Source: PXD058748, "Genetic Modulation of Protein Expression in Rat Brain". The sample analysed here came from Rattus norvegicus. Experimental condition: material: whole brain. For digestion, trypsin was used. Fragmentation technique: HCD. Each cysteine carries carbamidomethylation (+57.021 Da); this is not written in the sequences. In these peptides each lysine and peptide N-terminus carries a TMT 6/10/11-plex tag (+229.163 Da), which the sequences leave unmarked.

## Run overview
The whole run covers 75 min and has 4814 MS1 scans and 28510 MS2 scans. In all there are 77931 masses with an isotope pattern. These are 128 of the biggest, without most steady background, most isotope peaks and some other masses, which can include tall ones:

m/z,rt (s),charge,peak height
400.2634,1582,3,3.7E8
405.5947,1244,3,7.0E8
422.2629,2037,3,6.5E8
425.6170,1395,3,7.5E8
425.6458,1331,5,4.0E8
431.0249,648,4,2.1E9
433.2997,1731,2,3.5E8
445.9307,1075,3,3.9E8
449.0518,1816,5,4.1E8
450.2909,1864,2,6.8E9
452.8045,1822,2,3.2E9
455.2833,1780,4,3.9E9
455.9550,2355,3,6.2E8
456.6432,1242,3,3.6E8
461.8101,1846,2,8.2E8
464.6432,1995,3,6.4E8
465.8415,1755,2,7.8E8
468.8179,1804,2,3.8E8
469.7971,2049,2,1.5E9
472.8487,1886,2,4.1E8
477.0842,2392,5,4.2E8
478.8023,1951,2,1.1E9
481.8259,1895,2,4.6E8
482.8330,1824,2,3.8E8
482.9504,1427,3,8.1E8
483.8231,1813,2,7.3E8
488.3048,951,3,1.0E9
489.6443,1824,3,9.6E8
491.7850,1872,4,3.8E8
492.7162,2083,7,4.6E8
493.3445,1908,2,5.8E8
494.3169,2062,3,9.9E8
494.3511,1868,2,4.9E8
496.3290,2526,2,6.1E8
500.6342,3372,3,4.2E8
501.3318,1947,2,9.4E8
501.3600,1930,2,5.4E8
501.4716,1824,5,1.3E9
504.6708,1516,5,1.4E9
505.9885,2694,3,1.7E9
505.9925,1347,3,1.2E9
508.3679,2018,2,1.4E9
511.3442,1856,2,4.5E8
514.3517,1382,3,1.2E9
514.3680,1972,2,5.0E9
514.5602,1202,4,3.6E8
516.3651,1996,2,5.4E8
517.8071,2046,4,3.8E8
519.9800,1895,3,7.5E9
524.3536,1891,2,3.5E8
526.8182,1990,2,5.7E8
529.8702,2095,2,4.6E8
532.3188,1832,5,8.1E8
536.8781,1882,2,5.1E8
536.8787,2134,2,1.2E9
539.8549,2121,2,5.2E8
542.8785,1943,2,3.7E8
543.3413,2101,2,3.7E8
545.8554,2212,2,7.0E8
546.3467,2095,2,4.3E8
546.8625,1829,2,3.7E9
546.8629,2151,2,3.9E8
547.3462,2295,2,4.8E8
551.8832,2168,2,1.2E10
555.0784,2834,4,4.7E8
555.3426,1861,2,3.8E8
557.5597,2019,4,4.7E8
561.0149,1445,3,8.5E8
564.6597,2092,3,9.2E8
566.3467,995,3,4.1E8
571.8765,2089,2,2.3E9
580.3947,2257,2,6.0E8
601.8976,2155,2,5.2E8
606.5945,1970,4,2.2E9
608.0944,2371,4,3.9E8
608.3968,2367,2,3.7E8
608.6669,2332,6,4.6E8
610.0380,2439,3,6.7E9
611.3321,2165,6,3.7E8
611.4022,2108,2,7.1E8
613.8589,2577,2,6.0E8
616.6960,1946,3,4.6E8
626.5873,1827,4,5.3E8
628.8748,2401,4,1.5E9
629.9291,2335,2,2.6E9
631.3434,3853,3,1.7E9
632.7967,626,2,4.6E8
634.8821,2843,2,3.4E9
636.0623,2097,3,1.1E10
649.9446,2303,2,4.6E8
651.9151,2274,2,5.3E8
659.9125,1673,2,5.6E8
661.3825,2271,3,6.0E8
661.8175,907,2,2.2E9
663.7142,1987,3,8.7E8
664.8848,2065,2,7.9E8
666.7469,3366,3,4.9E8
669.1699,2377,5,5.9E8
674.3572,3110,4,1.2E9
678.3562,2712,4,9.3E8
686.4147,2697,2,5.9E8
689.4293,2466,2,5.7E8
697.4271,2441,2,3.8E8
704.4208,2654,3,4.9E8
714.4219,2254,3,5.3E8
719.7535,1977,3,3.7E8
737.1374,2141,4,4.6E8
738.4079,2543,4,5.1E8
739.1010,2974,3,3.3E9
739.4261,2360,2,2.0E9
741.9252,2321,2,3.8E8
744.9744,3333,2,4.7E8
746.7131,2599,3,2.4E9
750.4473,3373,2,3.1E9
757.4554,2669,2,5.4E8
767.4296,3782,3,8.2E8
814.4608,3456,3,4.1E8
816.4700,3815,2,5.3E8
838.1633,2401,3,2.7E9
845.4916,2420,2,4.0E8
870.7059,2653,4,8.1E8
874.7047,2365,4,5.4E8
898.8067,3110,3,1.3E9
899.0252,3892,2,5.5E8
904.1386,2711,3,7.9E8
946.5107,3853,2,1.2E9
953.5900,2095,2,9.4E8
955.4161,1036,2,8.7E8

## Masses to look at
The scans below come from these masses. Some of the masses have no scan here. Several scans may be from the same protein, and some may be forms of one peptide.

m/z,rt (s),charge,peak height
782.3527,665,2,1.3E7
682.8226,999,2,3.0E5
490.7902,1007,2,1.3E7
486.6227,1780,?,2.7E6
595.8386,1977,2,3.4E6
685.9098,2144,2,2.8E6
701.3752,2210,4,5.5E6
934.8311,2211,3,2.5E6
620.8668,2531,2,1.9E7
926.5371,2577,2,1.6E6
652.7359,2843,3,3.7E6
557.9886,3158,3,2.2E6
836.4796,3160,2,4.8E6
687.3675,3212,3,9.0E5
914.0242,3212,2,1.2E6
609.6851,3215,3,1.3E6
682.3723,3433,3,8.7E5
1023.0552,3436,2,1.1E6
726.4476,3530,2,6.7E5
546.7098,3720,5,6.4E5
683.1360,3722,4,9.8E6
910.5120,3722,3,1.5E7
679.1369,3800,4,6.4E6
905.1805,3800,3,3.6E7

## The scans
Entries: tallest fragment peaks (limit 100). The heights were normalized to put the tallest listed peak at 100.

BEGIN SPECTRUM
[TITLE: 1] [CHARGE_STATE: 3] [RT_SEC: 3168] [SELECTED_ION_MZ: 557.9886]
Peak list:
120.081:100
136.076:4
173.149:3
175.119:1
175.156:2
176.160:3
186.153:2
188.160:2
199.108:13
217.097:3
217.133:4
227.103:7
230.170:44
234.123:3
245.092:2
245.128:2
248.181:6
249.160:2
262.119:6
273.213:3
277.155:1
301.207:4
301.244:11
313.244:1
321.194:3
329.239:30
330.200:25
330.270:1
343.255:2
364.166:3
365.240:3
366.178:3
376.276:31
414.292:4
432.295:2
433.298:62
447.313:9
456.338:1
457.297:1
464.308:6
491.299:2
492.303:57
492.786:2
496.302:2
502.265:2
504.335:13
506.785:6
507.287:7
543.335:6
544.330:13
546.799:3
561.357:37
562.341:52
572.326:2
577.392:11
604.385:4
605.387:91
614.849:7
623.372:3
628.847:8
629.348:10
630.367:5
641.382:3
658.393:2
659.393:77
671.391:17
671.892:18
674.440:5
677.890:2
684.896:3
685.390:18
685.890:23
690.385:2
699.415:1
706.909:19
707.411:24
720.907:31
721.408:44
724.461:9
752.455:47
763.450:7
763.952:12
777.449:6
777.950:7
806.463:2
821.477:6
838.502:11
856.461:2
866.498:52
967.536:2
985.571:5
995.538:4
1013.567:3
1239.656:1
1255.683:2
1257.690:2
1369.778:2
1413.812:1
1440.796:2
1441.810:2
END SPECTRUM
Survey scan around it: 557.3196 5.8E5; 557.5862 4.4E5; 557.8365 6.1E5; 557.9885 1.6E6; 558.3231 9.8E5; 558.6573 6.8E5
Possible identities:
1. VYLFNFPEGK | high
Annotated peaks: 376.276: y1, 433.298: y2, 562.341: y3, 659.393: y4, 330.200: y4^2+, 806.463: y5, 329.239: b1, 492.303: b2, 605.387: b3, 752.455: b4, 866.498: b5, 1013.567: b6, 1239.656: b8, 544.330: y3-H2O, 641.382: y4-H2O, 321.194: y4-H2O^2+, 301.244: a1, 464.308: a2, 577.392: a3, 724.461: a4, 838.502: a5, 985.571: a6, 199.108: internal PE-CO, 217.133: internal FP-CO, 227.103: internal PE, 234.123: internal FN-CO, 245.128: internal FP, 249.160: internal YL-CO, 262.119: internal FN, 277.155: internal YL, 120.081: Imm-F, 136.076: Imm-Y, 230.170: intact tag

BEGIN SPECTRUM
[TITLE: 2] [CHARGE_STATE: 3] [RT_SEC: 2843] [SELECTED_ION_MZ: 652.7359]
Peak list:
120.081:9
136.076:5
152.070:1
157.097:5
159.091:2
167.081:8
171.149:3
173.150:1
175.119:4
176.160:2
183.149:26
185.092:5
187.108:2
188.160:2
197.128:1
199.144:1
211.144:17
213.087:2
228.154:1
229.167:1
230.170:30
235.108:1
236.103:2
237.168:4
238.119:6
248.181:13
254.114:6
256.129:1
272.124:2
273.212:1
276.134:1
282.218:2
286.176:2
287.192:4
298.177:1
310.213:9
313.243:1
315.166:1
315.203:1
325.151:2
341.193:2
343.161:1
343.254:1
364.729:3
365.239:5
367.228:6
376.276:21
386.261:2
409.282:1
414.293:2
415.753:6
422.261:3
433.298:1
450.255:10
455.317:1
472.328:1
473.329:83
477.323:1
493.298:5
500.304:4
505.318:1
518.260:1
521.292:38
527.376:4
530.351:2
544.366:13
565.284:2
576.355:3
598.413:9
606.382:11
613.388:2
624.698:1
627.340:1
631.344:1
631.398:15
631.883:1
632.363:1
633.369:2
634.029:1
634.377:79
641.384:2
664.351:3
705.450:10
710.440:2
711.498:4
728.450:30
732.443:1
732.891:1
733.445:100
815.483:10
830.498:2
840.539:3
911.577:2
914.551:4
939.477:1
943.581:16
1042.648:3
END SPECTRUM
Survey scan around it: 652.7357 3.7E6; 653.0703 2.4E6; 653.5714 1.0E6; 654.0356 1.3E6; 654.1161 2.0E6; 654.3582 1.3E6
Possible identities:
1. GYALVPIVVSPSAPK | high
Annotated peaks: 376.276: y1, 473.329: y2, 237.168: y2^2+, 544.366: y3, 631.398: y4, 728.450: y5, 364.729: y5^2+, 815.483: y6, 914.551: y7, 287.192: b1, 450.255: b2, 521.292: b3, 634.377: b4, 733.445: b5, 830.498: b6, 943.581: b7, 1042.648: b8, 455.317: y2-H2O, 613.388: y4-H2O, 710.440: y5-H2O, 422.261: a2, 493.298: a3, 606.382: a4, 705.450: a5, 157.097: internal SP-CO, 167.081: internal SP-H2O, 171.149: internal VV-CO, 183.149: internal PI-CO, 185.092: internal SP, 187.108: internal VS, 197.128: internal VP, 199.144: internal VV, 211.144: internal PI, 235.108: internal YA, 238.119: internal PSA-H2O, 254.114: internal SPS-H2O, 256.129: internal PSA, 272.124: internal SPS, 286.176: internal VVS, 310.213: internal LVP, 343.161: internal SPSA, 409.282: internal VPIV, 136.076: Imm-Y, 230.170: intact tag

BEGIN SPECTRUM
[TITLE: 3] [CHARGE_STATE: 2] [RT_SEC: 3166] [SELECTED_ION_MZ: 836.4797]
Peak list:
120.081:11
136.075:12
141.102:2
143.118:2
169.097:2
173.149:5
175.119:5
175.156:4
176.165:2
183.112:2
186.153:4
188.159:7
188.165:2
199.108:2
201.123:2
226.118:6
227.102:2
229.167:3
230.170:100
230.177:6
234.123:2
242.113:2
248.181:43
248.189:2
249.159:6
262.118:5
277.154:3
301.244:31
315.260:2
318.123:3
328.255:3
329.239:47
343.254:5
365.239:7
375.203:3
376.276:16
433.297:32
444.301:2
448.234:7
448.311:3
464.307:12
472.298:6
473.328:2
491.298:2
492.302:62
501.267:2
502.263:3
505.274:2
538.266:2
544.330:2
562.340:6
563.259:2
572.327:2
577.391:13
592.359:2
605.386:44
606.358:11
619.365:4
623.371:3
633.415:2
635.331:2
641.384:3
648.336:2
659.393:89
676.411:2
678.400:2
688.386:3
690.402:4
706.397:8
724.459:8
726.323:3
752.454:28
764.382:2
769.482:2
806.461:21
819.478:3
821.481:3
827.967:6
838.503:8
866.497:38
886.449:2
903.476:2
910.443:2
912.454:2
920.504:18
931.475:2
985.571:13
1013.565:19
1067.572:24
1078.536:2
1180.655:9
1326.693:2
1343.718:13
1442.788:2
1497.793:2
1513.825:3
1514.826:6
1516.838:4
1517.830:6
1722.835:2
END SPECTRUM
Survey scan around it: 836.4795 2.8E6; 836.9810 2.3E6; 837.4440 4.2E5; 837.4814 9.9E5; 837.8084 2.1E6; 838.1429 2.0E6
Same neutral mass as scan 1, at another charge and at about the same time. Recurring here: scan 1's b4, b5, b6, y1, y2, y3, y4 and y5.
Possible identities:
1. VYLFNFPEGK | high
Annotated peaks: 376.276: y1, 433.297: y2, 562.340: y3, 659.393: y4, 806.461: y5, 920.504: y6, 1067.572: y7, 1180.655: y8, 1343.718: y9, 329.239: b1, 492.302: b2, 605.386: b3, 752.454: b4, 866.497: b5, 1013.565: b6, 544.330: y3-H2O, 641.384: y4-H2O, 903.476: y6-NH3, 1326.693: y9-NH3, 301.244: a1, 464.307: a2, 577.391: a3, 724.459: a4, 838.503: a5, 985.571: a6, 827.967: precursor-NH3^2+, 199.108: internal PE-CO, 227.102: internal PE, 234.123: internal FN-CO, 249.159: internal YL-CO, 262.118: internal FN, 277.154: internal YL, 375.203: internal LFN, 538.266: internal YLFN, 120.081: Imm-F, 136.075: Imm-Y, 230.170: intact tag

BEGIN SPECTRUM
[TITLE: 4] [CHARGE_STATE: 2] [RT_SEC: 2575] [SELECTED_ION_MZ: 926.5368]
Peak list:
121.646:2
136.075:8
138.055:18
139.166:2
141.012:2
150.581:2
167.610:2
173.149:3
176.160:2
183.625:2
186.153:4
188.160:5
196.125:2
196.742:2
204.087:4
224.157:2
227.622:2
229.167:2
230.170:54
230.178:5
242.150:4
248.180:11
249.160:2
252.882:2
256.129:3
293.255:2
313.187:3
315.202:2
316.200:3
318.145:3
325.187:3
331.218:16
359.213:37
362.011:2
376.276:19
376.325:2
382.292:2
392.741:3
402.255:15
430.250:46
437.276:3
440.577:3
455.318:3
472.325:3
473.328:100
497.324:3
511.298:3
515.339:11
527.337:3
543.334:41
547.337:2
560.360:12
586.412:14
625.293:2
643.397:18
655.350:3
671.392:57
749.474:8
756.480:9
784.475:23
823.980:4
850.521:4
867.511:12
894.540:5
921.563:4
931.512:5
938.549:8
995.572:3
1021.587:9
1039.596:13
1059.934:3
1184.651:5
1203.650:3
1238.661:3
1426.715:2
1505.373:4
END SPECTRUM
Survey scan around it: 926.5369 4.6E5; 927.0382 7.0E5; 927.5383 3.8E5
Possible identities:
1. EALQLM[+15.9949]ATYLPK | high
Annotated peaks: 376.276: y1, 473.328: y2, 586.412: y3, 749.474: y4, 850.521: y5, 921.563: y6, 359.213: b1, 430.250: b2, 543.334: b3, 671.392: b4, 784.475: b5, 931.512: b6, 455.318: y2-H2O, 867.511: b6-CH4SO, 938.549: b7-CH4SO, 1039.596: b8-CH4SO, 331.218: a1, 402.255: a2, 515.339: a3, 643.397: a4, 756.480: a5, 894.540: precursor-CH4SO^2+, 242.150: internal LQ, 313.187: internal ALQ, 136.075: Imm-Y, 230.170: intact tag

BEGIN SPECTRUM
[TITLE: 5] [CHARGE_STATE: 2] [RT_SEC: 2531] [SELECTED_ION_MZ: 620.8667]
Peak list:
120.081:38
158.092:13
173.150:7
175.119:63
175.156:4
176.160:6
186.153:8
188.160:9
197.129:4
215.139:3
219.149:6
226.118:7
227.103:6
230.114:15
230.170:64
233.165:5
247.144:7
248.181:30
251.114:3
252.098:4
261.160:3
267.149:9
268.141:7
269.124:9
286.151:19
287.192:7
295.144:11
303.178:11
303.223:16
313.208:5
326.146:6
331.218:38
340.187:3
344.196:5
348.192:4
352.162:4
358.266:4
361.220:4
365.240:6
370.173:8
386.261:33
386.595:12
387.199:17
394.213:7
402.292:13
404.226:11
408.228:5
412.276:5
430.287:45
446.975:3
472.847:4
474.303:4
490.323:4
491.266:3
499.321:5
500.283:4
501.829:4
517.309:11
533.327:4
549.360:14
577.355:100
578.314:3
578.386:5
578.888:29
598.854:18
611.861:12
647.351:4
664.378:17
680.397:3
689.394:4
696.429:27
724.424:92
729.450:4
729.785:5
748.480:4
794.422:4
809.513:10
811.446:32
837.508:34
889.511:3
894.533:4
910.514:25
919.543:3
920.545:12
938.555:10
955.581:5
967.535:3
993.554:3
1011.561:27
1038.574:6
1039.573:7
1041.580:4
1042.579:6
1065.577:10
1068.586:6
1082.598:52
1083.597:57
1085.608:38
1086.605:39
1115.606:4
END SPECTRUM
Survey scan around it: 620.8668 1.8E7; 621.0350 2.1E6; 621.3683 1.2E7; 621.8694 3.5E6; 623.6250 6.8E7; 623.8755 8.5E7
Possible identities:
1. TVFFLTQR | high
Annotated peaks: 175.119: y1, 303.178: y2, 404.226: y3, 517.309: y4, 664.378: y5, 811.446: y6, 910.514: y7, 331.218: b1, 430.287: b2, 577.355: b3, 724.424: b4, 837.508: b5, 938.555: b6, 158.092: y1-NH3, 286.151: y2-NH3, 387.199: y3-NH3, 500.283: y4-NH3, 647.351: y5-NH3, 794.422: y6-NH3, 412.276: b2-H2O, 920.545: b6-H2O, 303.223: a1, 402.292: a2, 549.360: a3, 696.429: a4, 809.513: a5, 611.861: precursor-H2O^2+, 197.129: internal LT-H2O, 215.139: internal LT, 219.149: internal VF-CO, 230.114: internal TQ, 233.165: internal FL-CO, 247.144: internal VF, 261.160: internal FL, 267.149: internal FF-CO, 295.144: internal FF, 394.213: internal VFF, 408.228: internal FFL, 120.081: Imm-F, 230.170: intact tag

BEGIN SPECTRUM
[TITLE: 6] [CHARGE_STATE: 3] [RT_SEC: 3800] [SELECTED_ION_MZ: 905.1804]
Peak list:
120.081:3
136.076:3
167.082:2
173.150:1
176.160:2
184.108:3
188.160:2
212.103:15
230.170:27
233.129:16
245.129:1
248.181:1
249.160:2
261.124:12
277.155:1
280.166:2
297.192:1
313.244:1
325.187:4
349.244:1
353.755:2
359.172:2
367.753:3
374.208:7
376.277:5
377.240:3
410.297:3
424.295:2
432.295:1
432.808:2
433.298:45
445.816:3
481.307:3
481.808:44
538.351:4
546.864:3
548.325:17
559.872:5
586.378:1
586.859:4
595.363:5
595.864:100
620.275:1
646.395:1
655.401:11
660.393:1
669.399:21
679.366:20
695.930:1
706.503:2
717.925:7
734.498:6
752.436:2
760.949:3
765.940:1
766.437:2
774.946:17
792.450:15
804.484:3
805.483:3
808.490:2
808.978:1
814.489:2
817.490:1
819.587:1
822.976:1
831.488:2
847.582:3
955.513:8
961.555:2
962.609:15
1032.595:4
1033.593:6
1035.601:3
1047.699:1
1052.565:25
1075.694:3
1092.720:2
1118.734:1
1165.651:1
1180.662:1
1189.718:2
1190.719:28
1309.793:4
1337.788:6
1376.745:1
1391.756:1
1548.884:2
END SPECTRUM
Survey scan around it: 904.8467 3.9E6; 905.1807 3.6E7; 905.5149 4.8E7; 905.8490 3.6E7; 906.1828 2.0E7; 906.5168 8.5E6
Possible identities:
1. FKLDLDFPNLPYLMDGK | high
Annotated peaks: 376.277: y1, 433.298: y2, 548.325: y3, 679.366: y4, 792.450: y5, 955.513: y6, 1052.565: y7, 1165.651: y8, 1376.745: y10, 377.240: b1, 734.498: b2, 367.753: b2^2+, 847.582: b3, 424.295: b3^2+, 962.609: b4, 481.808: b4^2+, 1075.694: b5, 538.351: b5^2+, 1190.719: b6, 595.864: b6^2+, 1337.788: b7, 669.399: b7^2+, 717.925: b8^2+, 1548.884: b9, 774.946: b9^2+, 831.488: b10^2+, 961.555: b12^2+, 586.859: b6-H2O^2+, 660.393: b7-H2O^2+, 765.940: b9-H2O^2+, 766.437: b9-NH3^2+, 822.976: b10-NH3^2+, 349.244: a1, 706.503: a2, 819.587: a3, 1047.699: a5, 1309.793: a7, 184.108: internal PN-CO, 212.103: internal PN, 233.129: internal PY-CO, 245.129: internal FP, 249.160: internal YL-CO, 261.124: internal PY, 277.155: internal YL, 325.187: internal PNL, 359.172: internal FPN, 374.208: internal LPY, 586.378: internal KLD, 620.275: internal PYLMD, 120.081: Imm-F, 136.076: Imm-Y, 230.170: intact tag

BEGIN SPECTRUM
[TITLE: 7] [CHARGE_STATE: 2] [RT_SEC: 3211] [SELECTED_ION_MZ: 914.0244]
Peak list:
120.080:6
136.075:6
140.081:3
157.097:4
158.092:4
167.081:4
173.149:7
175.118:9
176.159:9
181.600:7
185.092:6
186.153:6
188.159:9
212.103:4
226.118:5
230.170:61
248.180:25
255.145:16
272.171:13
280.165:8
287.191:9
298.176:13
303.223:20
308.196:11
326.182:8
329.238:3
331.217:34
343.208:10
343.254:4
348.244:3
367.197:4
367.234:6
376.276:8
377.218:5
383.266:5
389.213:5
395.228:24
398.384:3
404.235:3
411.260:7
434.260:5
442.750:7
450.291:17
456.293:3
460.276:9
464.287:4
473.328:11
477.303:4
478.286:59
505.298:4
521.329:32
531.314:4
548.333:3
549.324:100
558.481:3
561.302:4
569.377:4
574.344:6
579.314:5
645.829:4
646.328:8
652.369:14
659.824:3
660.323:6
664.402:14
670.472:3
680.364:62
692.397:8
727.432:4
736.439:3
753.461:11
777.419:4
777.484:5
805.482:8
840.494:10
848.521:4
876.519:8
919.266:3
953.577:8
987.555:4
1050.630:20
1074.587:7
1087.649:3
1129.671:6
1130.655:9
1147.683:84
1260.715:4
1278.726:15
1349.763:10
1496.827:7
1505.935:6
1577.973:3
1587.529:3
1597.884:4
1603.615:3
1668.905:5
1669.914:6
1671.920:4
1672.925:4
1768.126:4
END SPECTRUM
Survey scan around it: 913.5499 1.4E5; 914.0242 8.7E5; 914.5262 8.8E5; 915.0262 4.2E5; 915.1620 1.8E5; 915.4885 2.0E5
Possible identities:
1. TFAMPPLSPSLIAPR | high
Annotated peaks: 175.118: y1, 272.171: y2, 343.208: y3, 456.293: y4, 569.377: y5, 753.461: y7, 840.494: y8, 953.577: y9, 1050.630: y10, 1147.683: y11, 574.344: y11^2+, 1278.726: y12, 1349.763: y13, 1496.827: y14, 331.217: b1, 478.286: b2, 549.324: b3, 680.364: b4, 777.419: b5, 987.555: b7, 1074.587: b8, 158.092: y1-NH3, 255.145: y2-NH3, 326.182: y3-NH3, 736.439: y7-NH3, 1129.671: y11-H2O, 1130.655: y11-NH3, 1260.715: y12-H2O, 460.276: b2-H2O, 531.314: b3-H2O, 303.223: a1, 450.291: a2, 521.329: a3, 652.369: a4, 157.097: internal SP-CO, 167.081: internal SP-H2O, 185.092: internal SP, 280.165: internal PLS-H2O, 298.176: internal PLS, 308.196: internal PPL, 395.228: internal PPLS, 411.260: internal PSLI, 579.314: internal PPLSPS, 120.080: Imm-F, 230.170: intact tag

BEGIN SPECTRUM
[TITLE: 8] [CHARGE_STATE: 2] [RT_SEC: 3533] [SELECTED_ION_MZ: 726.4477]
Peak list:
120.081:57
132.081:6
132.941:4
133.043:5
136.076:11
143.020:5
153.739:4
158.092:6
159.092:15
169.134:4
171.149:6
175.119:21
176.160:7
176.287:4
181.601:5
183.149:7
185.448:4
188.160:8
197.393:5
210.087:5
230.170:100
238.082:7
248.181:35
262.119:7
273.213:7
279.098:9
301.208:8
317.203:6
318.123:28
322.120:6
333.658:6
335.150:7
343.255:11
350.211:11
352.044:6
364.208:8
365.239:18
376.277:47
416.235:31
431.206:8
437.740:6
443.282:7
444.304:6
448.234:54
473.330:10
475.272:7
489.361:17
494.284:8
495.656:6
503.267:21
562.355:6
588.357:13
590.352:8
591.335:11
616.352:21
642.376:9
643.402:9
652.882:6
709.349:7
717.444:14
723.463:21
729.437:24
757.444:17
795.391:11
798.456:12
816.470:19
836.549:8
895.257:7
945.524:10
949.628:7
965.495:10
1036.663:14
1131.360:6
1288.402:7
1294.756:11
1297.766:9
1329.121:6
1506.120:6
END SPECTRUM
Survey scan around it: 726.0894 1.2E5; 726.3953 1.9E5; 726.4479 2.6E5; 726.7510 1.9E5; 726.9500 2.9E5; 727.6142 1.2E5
Possible identities:
1. ADSLLSFLK | high
Annotated peaks: 376.277: y1, 489.361: y2, 723.463: y4, 836.549: y5, 949.628: y6, 1036.663: y7, 301.208: b1, 416.235: b2, 503.267: b3, 616.352: b4, 729.437: b5, 816.470: b6, 798.456: b6-H2O, 945.524: b7-H2O, 273.213: a1, 475.272: a3, 588.357: a4, 717.444: precursor-H2O^2+, 120.081: Imm-F, 230.170: intact tag

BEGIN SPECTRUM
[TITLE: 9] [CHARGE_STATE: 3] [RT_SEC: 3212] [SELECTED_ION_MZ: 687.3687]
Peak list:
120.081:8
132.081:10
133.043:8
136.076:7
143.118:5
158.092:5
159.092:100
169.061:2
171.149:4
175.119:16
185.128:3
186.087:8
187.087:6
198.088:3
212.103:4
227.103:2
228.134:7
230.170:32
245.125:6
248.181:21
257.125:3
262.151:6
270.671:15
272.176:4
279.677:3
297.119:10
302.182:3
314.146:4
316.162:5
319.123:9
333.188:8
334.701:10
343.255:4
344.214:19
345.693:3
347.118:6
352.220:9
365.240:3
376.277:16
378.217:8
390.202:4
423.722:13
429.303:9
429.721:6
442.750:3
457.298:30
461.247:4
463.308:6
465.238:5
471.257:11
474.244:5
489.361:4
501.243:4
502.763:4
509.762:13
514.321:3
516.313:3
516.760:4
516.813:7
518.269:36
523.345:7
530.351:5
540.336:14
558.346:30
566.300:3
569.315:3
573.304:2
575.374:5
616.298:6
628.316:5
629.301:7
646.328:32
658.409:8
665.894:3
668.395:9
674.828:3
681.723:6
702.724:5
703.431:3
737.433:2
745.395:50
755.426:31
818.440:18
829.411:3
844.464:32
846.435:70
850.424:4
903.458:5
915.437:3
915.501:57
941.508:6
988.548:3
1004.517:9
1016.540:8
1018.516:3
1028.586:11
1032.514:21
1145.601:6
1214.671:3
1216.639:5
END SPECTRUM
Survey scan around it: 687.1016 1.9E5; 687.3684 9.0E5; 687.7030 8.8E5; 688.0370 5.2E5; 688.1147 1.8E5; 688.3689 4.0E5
Possible identities:
1. NITQCWLAVVQGQASR | high
Annotated peaks: 175.119: y1, 262.151: y2, 333.188: y3, 461.247: y4, 518.269: y5, 646.328: y6, 745.395: y7, 844.464: y8, 915.501: y9, 1028.586: y10, 1214.671: y11, 344.214: b1, 457.298: b2, 558.346: b3, 846.435: b5, 1032.514: b6, 1145.601: b7, 1216.639: b8, 158.092: y1-NH3, 245.125: y2-NH3, 316.162: y3-NH3, 501.243: y5-NH3, 628.316: y6-H2O, 629.301: y6-NH3, 540.336: b3-H2O, 668.395: b4-H2O, 829.411: b5-NH3, 429.303: a2, 530.351: a3, 818.440: a5, 1004.517: a6, 185.128: internal LA, 186.087: internal QG, 228.134: internal VQ, 257.125: internal GQA, 314.146: internal QGQ, 319.123: internal CW-CO, 347.118: internal CW, 133.043: Imm-C(cam), 159.092: Imm-W, 230.170: intact tag

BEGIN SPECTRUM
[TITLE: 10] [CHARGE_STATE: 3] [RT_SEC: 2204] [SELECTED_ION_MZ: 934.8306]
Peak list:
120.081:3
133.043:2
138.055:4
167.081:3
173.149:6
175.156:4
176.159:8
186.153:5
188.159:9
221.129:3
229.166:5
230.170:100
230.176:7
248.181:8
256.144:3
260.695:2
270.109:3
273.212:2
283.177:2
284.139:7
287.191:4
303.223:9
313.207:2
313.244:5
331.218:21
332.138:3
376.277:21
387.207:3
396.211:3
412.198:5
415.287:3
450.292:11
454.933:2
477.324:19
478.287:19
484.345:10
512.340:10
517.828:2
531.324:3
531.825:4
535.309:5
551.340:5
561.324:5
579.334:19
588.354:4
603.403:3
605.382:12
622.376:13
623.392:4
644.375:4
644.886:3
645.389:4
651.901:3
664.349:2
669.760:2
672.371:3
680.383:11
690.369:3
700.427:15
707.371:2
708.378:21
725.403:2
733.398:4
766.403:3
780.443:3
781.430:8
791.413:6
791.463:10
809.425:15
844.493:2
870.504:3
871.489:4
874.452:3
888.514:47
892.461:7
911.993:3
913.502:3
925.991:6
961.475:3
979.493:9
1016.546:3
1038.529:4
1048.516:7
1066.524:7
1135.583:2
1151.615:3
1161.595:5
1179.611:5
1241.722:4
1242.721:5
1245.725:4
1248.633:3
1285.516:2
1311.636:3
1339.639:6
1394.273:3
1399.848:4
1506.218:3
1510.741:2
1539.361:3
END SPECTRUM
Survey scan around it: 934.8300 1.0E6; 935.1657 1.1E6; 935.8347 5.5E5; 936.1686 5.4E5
Possible identities:
1. TFTETM[+15.9949]SSLCPGKPWQTK | high
Annotated peaks: 376.277: y1, 477.324: y2, 605.382: y3, 791.463: y4, 888.514: y5, 623.392: y6^2+, 651.901: y7^2+, 1399.848: y8, 700.427: y8^2+, 780.443: y9^2+, 331.218: b1, 478.287: b2, 579.334: b3, 708.378: b4, 809.425: b5, 588.354: y3-NH3, 870.504: y5-H2O, 871.489: y5-NH3, 561.324: b3-H2O, 690.369: b4-H2O, 791.413: b5-H2O, 892.461: b6-CH4SO, 979.493: b7-CH4SO, 1066.524: b8-CH4SO, 1179.611: b9-CH4SO, 1339.639: b10-CH4SO, 303.223: a1, 450.292: a2, 551.340: a3, 680.383: a4, 781.430: a5, 913.502: precursor-CH4SO^3+, 256.144: internal PW-CO, 284.139: internal PW, 412.198: internal PWQ, 415.287: internal GK, 512.340: internal PGK, 672.371: internal CPGK, 120.081: Imm-F, 133.043: Imm-C(cam), 230.170: intact tag

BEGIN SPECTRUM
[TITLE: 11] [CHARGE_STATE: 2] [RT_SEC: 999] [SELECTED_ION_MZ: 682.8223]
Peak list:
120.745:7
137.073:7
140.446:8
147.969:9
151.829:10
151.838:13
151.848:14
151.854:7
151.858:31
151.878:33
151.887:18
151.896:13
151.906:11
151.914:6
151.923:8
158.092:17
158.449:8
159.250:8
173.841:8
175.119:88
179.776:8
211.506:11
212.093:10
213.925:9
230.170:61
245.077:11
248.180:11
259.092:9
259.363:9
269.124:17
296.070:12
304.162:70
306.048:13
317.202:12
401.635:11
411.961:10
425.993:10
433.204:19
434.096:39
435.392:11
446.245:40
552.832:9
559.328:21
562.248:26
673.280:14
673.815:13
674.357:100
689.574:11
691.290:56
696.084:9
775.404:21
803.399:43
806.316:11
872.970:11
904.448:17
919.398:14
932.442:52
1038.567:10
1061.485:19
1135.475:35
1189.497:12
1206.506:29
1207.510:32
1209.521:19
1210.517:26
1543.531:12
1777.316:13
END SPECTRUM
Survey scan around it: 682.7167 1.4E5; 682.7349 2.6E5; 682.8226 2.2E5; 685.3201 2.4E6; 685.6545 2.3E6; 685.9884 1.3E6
Possible identities:
1. SELDEEEER | high
Annotated peaks: 175.119: y1, 304.162: y2, 433.204: y3, 562.248: y4, 691.290: y5, 806.316: y6, 919.398: y7, 317.202: b1, 446.245: b2, 559.328: b3, 674.357: b4, 803.399: b5, 932.442: b6, 1061.485: b7, 158.092: y1-NH3, 673.280: y5-H2O, 775.404: a5, 904.448: a6, 673.815: precursor-H2O^2+, 245.077: internal DE, 259.092: internal EE, 230.170: intact tag

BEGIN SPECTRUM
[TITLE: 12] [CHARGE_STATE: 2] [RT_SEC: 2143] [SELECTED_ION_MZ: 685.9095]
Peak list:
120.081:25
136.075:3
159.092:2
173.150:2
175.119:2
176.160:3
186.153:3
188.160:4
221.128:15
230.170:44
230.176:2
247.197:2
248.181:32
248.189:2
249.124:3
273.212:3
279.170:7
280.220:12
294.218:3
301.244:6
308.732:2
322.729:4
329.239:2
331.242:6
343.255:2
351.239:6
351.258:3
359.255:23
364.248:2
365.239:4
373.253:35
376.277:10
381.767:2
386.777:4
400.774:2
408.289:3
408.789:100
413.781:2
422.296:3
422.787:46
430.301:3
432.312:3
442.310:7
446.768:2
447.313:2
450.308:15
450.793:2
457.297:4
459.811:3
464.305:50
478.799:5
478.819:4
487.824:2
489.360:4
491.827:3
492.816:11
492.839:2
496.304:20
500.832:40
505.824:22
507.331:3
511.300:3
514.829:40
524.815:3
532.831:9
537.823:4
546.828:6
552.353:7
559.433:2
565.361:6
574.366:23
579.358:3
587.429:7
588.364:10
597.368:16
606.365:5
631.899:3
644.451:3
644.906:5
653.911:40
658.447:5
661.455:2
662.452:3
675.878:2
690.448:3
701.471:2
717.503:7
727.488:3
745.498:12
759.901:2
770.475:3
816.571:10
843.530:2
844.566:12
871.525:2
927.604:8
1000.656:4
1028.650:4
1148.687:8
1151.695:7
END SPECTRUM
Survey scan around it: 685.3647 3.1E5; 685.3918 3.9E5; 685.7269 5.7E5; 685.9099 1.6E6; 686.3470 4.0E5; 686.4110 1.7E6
Possible identities:
1. KGTVM[+15.9949]TFL | medium
Annotated peaks: 279.170: y2, 587.429: b1, 644.451: b2, 745.498: b3, 844.566: b4, 422.787: b4^2+, 496.304: b5^2+, 546.828: b6^2+, 727.488: b3-H2O, 413.781: b4-H2O^2+, 927.604: b5-CH4SO, 1028.650: b6-CH4SO, 537.823: b6-H2O^2+, 559.433: a1, 717.503: a3, 816.571: a4, 653.911: precursor-CH4SO^2+, 120.081: Imm-F, 230.170: intact tag

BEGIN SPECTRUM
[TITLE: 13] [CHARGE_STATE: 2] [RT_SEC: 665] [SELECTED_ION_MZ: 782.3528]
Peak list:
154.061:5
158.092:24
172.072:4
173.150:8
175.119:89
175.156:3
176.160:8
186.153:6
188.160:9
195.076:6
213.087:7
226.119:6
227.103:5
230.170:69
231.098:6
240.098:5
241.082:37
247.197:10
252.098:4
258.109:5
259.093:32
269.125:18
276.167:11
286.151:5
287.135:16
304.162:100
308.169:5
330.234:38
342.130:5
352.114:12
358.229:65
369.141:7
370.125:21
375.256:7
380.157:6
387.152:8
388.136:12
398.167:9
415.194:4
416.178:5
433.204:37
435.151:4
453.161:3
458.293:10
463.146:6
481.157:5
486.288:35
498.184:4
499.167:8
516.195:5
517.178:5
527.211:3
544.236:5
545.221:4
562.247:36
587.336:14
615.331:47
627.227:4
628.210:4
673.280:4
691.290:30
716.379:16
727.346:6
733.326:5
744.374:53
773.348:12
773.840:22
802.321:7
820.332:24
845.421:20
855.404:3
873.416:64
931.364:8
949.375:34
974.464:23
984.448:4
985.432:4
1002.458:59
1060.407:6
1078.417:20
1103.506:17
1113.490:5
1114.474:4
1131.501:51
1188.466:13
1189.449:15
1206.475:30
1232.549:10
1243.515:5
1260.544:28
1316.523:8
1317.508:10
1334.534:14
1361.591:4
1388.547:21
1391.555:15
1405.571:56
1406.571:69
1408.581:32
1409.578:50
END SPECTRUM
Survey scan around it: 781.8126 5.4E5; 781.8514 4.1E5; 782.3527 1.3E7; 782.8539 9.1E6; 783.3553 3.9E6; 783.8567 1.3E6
Possible identities:
1. QQEEEEEEER | high
Annotated peaks: 175.119: y1, 304.162: y2, 433.204: y3, 562.247: y4, 691.290: y5, 820.332: y6, 949.375: y7, 1078.417: y8, 1206.475: y9, 358.229: b1, 486.288: b2, 615.331: b3, 744.374: b4, 873.416: b5, 1002.458: b6, 1131.501: b7, 1260.544: b8, 158.092: y1-NH3, 286.151: y2-H2O, 287.135: y2-NH3, 415.194: y3-H2O, 416.178: y3-NH3, 544.236: y4-H2O, 545.221: y4-NH3, 673.280: y5-H2O, 802.321: y6-H2O, 931.364: y7-H2O, 1060.407: y8-H2O, 1188.466: y9-H2O, 1189.449: y9-NH3, 727.346: b4-NH3, 855.404: b5-H2O, 984.448: b6-H2O, 985.432: b6-NH3, 1113.490: b7-H2O, 1114.474: b7-NH3, 1243.515: b8-NH3, 330.234: a1, 458.293: a2, 587.336: a3, 716.379: a4, 845.421: a5, 974.464: a6, 1103.506: a7, 1232.549: a8, 773.348: precursor-H2O^2+, 773.840: precursor-NH3^2+, 231.098: internal EE-CO, 240.098: internal QE-H2O, 241.082: internal EE-H2O, 258.109: internal QE, 259.093: internal EE, 369.141: internal QEE-H2O, 370.125: internal EEE-H2O, 387.152: internal QEE, 388.136: internal EEE, 516.195: internal QEEE, 517.178: internal EEEE, 230.170: intact tag

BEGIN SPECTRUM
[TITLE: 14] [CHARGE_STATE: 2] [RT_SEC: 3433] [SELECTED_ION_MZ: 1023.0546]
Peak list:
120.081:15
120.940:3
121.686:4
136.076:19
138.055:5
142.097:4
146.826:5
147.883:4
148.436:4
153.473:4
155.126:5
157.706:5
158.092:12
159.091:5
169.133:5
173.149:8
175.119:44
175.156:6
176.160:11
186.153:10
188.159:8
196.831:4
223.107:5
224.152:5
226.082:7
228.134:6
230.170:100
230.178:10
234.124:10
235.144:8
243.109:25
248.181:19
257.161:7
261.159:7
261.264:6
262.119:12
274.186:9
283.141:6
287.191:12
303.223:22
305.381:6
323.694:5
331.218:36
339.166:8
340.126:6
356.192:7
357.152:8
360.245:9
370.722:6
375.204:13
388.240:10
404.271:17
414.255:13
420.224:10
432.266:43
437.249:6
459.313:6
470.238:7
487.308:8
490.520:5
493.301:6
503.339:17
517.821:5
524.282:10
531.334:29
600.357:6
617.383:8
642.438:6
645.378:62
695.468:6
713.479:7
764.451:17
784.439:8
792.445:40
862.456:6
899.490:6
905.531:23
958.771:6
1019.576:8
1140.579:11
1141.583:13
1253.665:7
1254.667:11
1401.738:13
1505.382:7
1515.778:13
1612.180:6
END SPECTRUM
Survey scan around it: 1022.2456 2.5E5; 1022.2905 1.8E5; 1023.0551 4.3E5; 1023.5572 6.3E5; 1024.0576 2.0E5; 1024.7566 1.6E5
Possible identities:
1. TTVNFINQNLFSYVR | high
Annotated peaks: 175.119: y1, 274.186: y2, 437.249: y3, 524.282: y4, 784.439: y6, 1140.579: y9, 1253.665: y10, 331.218: b1, 432.266: b2, 531.334: b3, 645.378: b4, 792.445: b5, 905.531: b6, 1019.576: b7, 158.092: y1-NH3, 257.161: y2-NH3, 420.224: y3-NH3, 414.255: b2-H2O, 303.223: a1, 404.271: a2, 503.339: a3, 617.383: a4, 764.451: a5, 228.134: internal IN, 234.124: internal NF-CO, 243.109: internal NQ, 261.159: internal FI, 262.119: internal NF, 356.192: internal INQ, 357.152: internal NQN, 375.204: internal NFI, 470.238: internal INQN, 120.081: Imm-F, 136.076: Imm-Y, 230.170: intact tag, 1141.583: y9 M+1

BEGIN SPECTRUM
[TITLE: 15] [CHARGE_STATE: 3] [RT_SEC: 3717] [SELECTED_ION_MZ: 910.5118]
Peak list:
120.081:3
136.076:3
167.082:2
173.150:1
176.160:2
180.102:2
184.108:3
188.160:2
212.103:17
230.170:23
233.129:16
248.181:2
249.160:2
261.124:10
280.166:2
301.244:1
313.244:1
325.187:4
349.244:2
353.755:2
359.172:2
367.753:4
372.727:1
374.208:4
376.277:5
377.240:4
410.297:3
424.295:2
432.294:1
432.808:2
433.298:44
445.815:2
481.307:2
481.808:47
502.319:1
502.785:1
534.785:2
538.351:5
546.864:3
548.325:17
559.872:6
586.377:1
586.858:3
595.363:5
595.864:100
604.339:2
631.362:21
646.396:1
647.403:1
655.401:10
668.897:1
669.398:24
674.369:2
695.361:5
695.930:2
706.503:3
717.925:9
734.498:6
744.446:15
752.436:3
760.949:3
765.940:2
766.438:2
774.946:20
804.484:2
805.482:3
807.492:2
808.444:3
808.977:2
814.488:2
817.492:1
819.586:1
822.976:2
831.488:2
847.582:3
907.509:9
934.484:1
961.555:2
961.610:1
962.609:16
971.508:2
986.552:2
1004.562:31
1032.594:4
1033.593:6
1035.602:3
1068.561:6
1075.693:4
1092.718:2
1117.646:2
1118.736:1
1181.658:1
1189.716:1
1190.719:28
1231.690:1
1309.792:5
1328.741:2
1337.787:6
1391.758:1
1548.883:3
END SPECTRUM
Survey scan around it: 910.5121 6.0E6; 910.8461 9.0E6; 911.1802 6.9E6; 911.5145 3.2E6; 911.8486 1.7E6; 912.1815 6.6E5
Compared with scan 6, this peptide measures about 15.99 Da heavier. Shared peaks include scan 6's b8^2+, b9, b9^2+, b10^2+, b12^2+, y1, y2 and y3. Moved by the same mass: that scan's y4 to 695.361, y5 to 808.444, y6 to 971.508, y7 to 1068.561.
Possible identities:
1. FKLDLDFPNLPYLM[+15.9949]DGK | high
Annotated peaks: 376.277: y1, 433.298: y2, 548.325: y3, 695.361: y4, 808.444: y5, 971.508: y6, 1068.561: y7, 534.785: y7^2+, 377.240: b1, 734.498: b2, 367.753: b2^2+, 847.582: b3, 424.295: b3^2+, 962.609: b4, 481.808: b4^2+, 1075.693: b5, 538.351: b5^2+, 1190.719: b6, 595.864: b6^2+, 1337.787: b7, 669.398: b7^2+, 717.925: b8^2+, 1548.883: b9, 774.946: b9^2+, 831.488: b10^2+, 961.555: b12^2+, 631.362: y4-CH4SO, 744.446: y5-CH4SO, 907.509: y6-CH4SO, 1004.562: y7-CH4SO, 502.785: y7-CH4SO^2+, 1117.646: y8-CH4SO, 1231.690: y9-CH4SO, 1328.741: y10-CH4SO, 586.858: b6-H2O^2+, 765.940: b9-H2O^2+, 766.438: b9-NH3^2+, 822.976: b10-NH3^2+, 349.244: a1, 706.503: a2, 819.586: a3, 1309.792: a7, 184.108: internal PN-CO, 212.103: internal PN, 233.129: internal PY-CO, 261.124: internal PY, 325.187: internal PNL, 359.172: internal FPN, 374.208: internal LPY, 586.377: internal KLD, 120.081: Imm-F, 136.076: Imm-Y, 230.170: intact tag

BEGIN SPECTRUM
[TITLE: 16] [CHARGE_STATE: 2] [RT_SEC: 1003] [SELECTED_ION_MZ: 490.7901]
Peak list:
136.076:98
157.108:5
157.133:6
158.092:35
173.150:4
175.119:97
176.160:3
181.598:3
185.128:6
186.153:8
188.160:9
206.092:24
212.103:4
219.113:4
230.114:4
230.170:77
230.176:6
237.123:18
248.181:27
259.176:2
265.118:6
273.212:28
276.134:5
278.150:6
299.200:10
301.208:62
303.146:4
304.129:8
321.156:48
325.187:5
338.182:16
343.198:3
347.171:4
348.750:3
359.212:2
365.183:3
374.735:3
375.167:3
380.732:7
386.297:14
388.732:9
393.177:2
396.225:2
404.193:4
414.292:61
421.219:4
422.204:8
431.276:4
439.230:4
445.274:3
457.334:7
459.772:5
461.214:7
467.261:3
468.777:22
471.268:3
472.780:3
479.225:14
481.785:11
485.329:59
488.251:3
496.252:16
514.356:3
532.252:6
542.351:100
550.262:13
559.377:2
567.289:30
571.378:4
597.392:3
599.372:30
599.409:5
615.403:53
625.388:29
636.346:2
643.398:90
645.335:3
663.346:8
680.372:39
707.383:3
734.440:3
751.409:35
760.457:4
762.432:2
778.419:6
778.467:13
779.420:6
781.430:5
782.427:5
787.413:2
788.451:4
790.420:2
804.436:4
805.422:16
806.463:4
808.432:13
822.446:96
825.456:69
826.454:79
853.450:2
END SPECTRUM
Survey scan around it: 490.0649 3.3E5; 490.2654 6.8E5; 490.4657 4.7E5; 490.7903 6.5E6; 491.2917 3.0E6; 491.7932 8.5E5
Possible identities:
1. ALAGTYR | high
Annotated peaks: 175.119: y1, 338.182: y2, 439.230: y3, 496.252: y4, 567.289: y5, 680.372: y6, 301.208: b1, 414.292: b2, 485.329: b3, 542.351: b4, 643.398: b5, 806.463: b6, 157.108: y1-H2O, 158.092: y1-NH3, 321.156: y2-NH3, 421.219: y3-H2O, 422.204: y3-NH3, 479.225: y4-NH3, 550.262: y5-NH3, 663.346: y6-NH3, 625.388: b5-H2O, 788.451: b6-H2O, 273.212: a1, 386.297: a2, 457.334: a3, 514.356: a4, 615.403: a5, 778.467: a6, 481.785: precursor-H2O^2+, 157.133: internal LA-CO, 185.128: internal LA, 212.103: internal AGT-H2O, 230.114: internal AGT, 237.123: internal TY-CO, 265.118: internal TY, 343.198: internal LAGT, 393.177: internal AGTY, 136.076: Imm-Y, 230.170: intact tag

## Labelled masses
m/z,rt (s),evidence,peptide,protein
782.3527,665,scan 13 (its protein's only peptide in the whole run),QQEEEEEEER,Chga (rests on one peptide)
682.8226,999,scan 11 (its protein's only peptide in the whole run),SELDEEEER,Jdp2 (rests on one peptide)
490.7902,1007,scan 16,ALAGTYR,Icam5
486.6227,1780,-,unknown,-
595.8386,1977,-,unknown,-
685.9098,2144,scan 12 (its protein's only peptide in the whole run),KGTVM[+15.9949]TFL (uncertain),"Ddt, if the peptide is right (rests on one peptide)"
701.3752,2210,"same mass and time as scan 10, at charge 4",TFTETM[+15.9949]SSLCPGKPWQTK,Myg1
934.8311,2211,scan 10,TFTETM[+15.9949]SSLCPGKPWQTK,Myg1
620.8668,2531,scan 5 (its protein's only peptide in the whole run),TVFFLTQR,RIKEN cDNA D430041D05 gene like (A0A8I6GJS5) (rests on one peptide)
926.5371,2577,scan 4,EALQLM[+15.9949]ATYLPK,Psmd1
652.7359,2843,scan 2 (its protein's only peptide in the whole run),GYALVPIVVSPSAPK,Tmf1 (rests on one peptide)
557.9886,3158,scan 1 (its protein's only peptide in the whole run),VYLFNFPEGK,Sema7a (rests on one peptide)
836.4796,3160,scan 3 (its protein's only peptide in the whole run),VYLFNFPEGK,Sema7a (rests on one peptide)
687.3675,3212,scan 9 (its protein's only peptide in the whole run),NITQCWLAVVQGQASR,Cul9 (rests on one peptide)
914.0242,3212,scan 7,TFAMPPLSPSLIAPR,Icam5
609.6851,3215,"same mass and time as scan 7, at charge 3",TFAMPPLSPSLIAPR,Icam5
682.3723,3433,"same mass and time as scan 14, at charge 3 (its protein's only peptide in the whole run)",TTVNFINQNLFSYVR,Bid (rests on one peptide)
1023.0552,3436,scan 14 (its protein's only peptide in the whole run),TTVNFINQNLFSYVR,Bid (rests on one peptide)
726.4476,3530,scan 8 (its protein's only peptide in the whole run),ADSLLSFLK,Erich1 (rests on one peptide)
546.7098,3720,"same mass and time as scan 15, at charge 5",FKLDLDFPNLPYLM[+15.9949]DGK,Gstm5
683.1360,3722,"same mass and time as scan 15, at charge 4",FKLDLDFPNLPYLM[+15.9949]DGK,Gstm5
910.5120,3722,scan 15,FKLDLDFPNLPYLM[+15.9949]DGK,Gstm5
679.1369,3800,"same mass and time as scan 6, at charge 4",FKLDLDFPNLPYLMDGK,Gstm5
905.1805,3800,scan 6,FKLDLDFPNLPYLMDGK,Gstm5

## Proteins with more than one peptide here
- Scans 7 and 16: 2 peptides of Intercellular adhesion molecule 5 (Icam5, D4A435). These scans cover residues 223-237 and 463-469 of its 917 residues.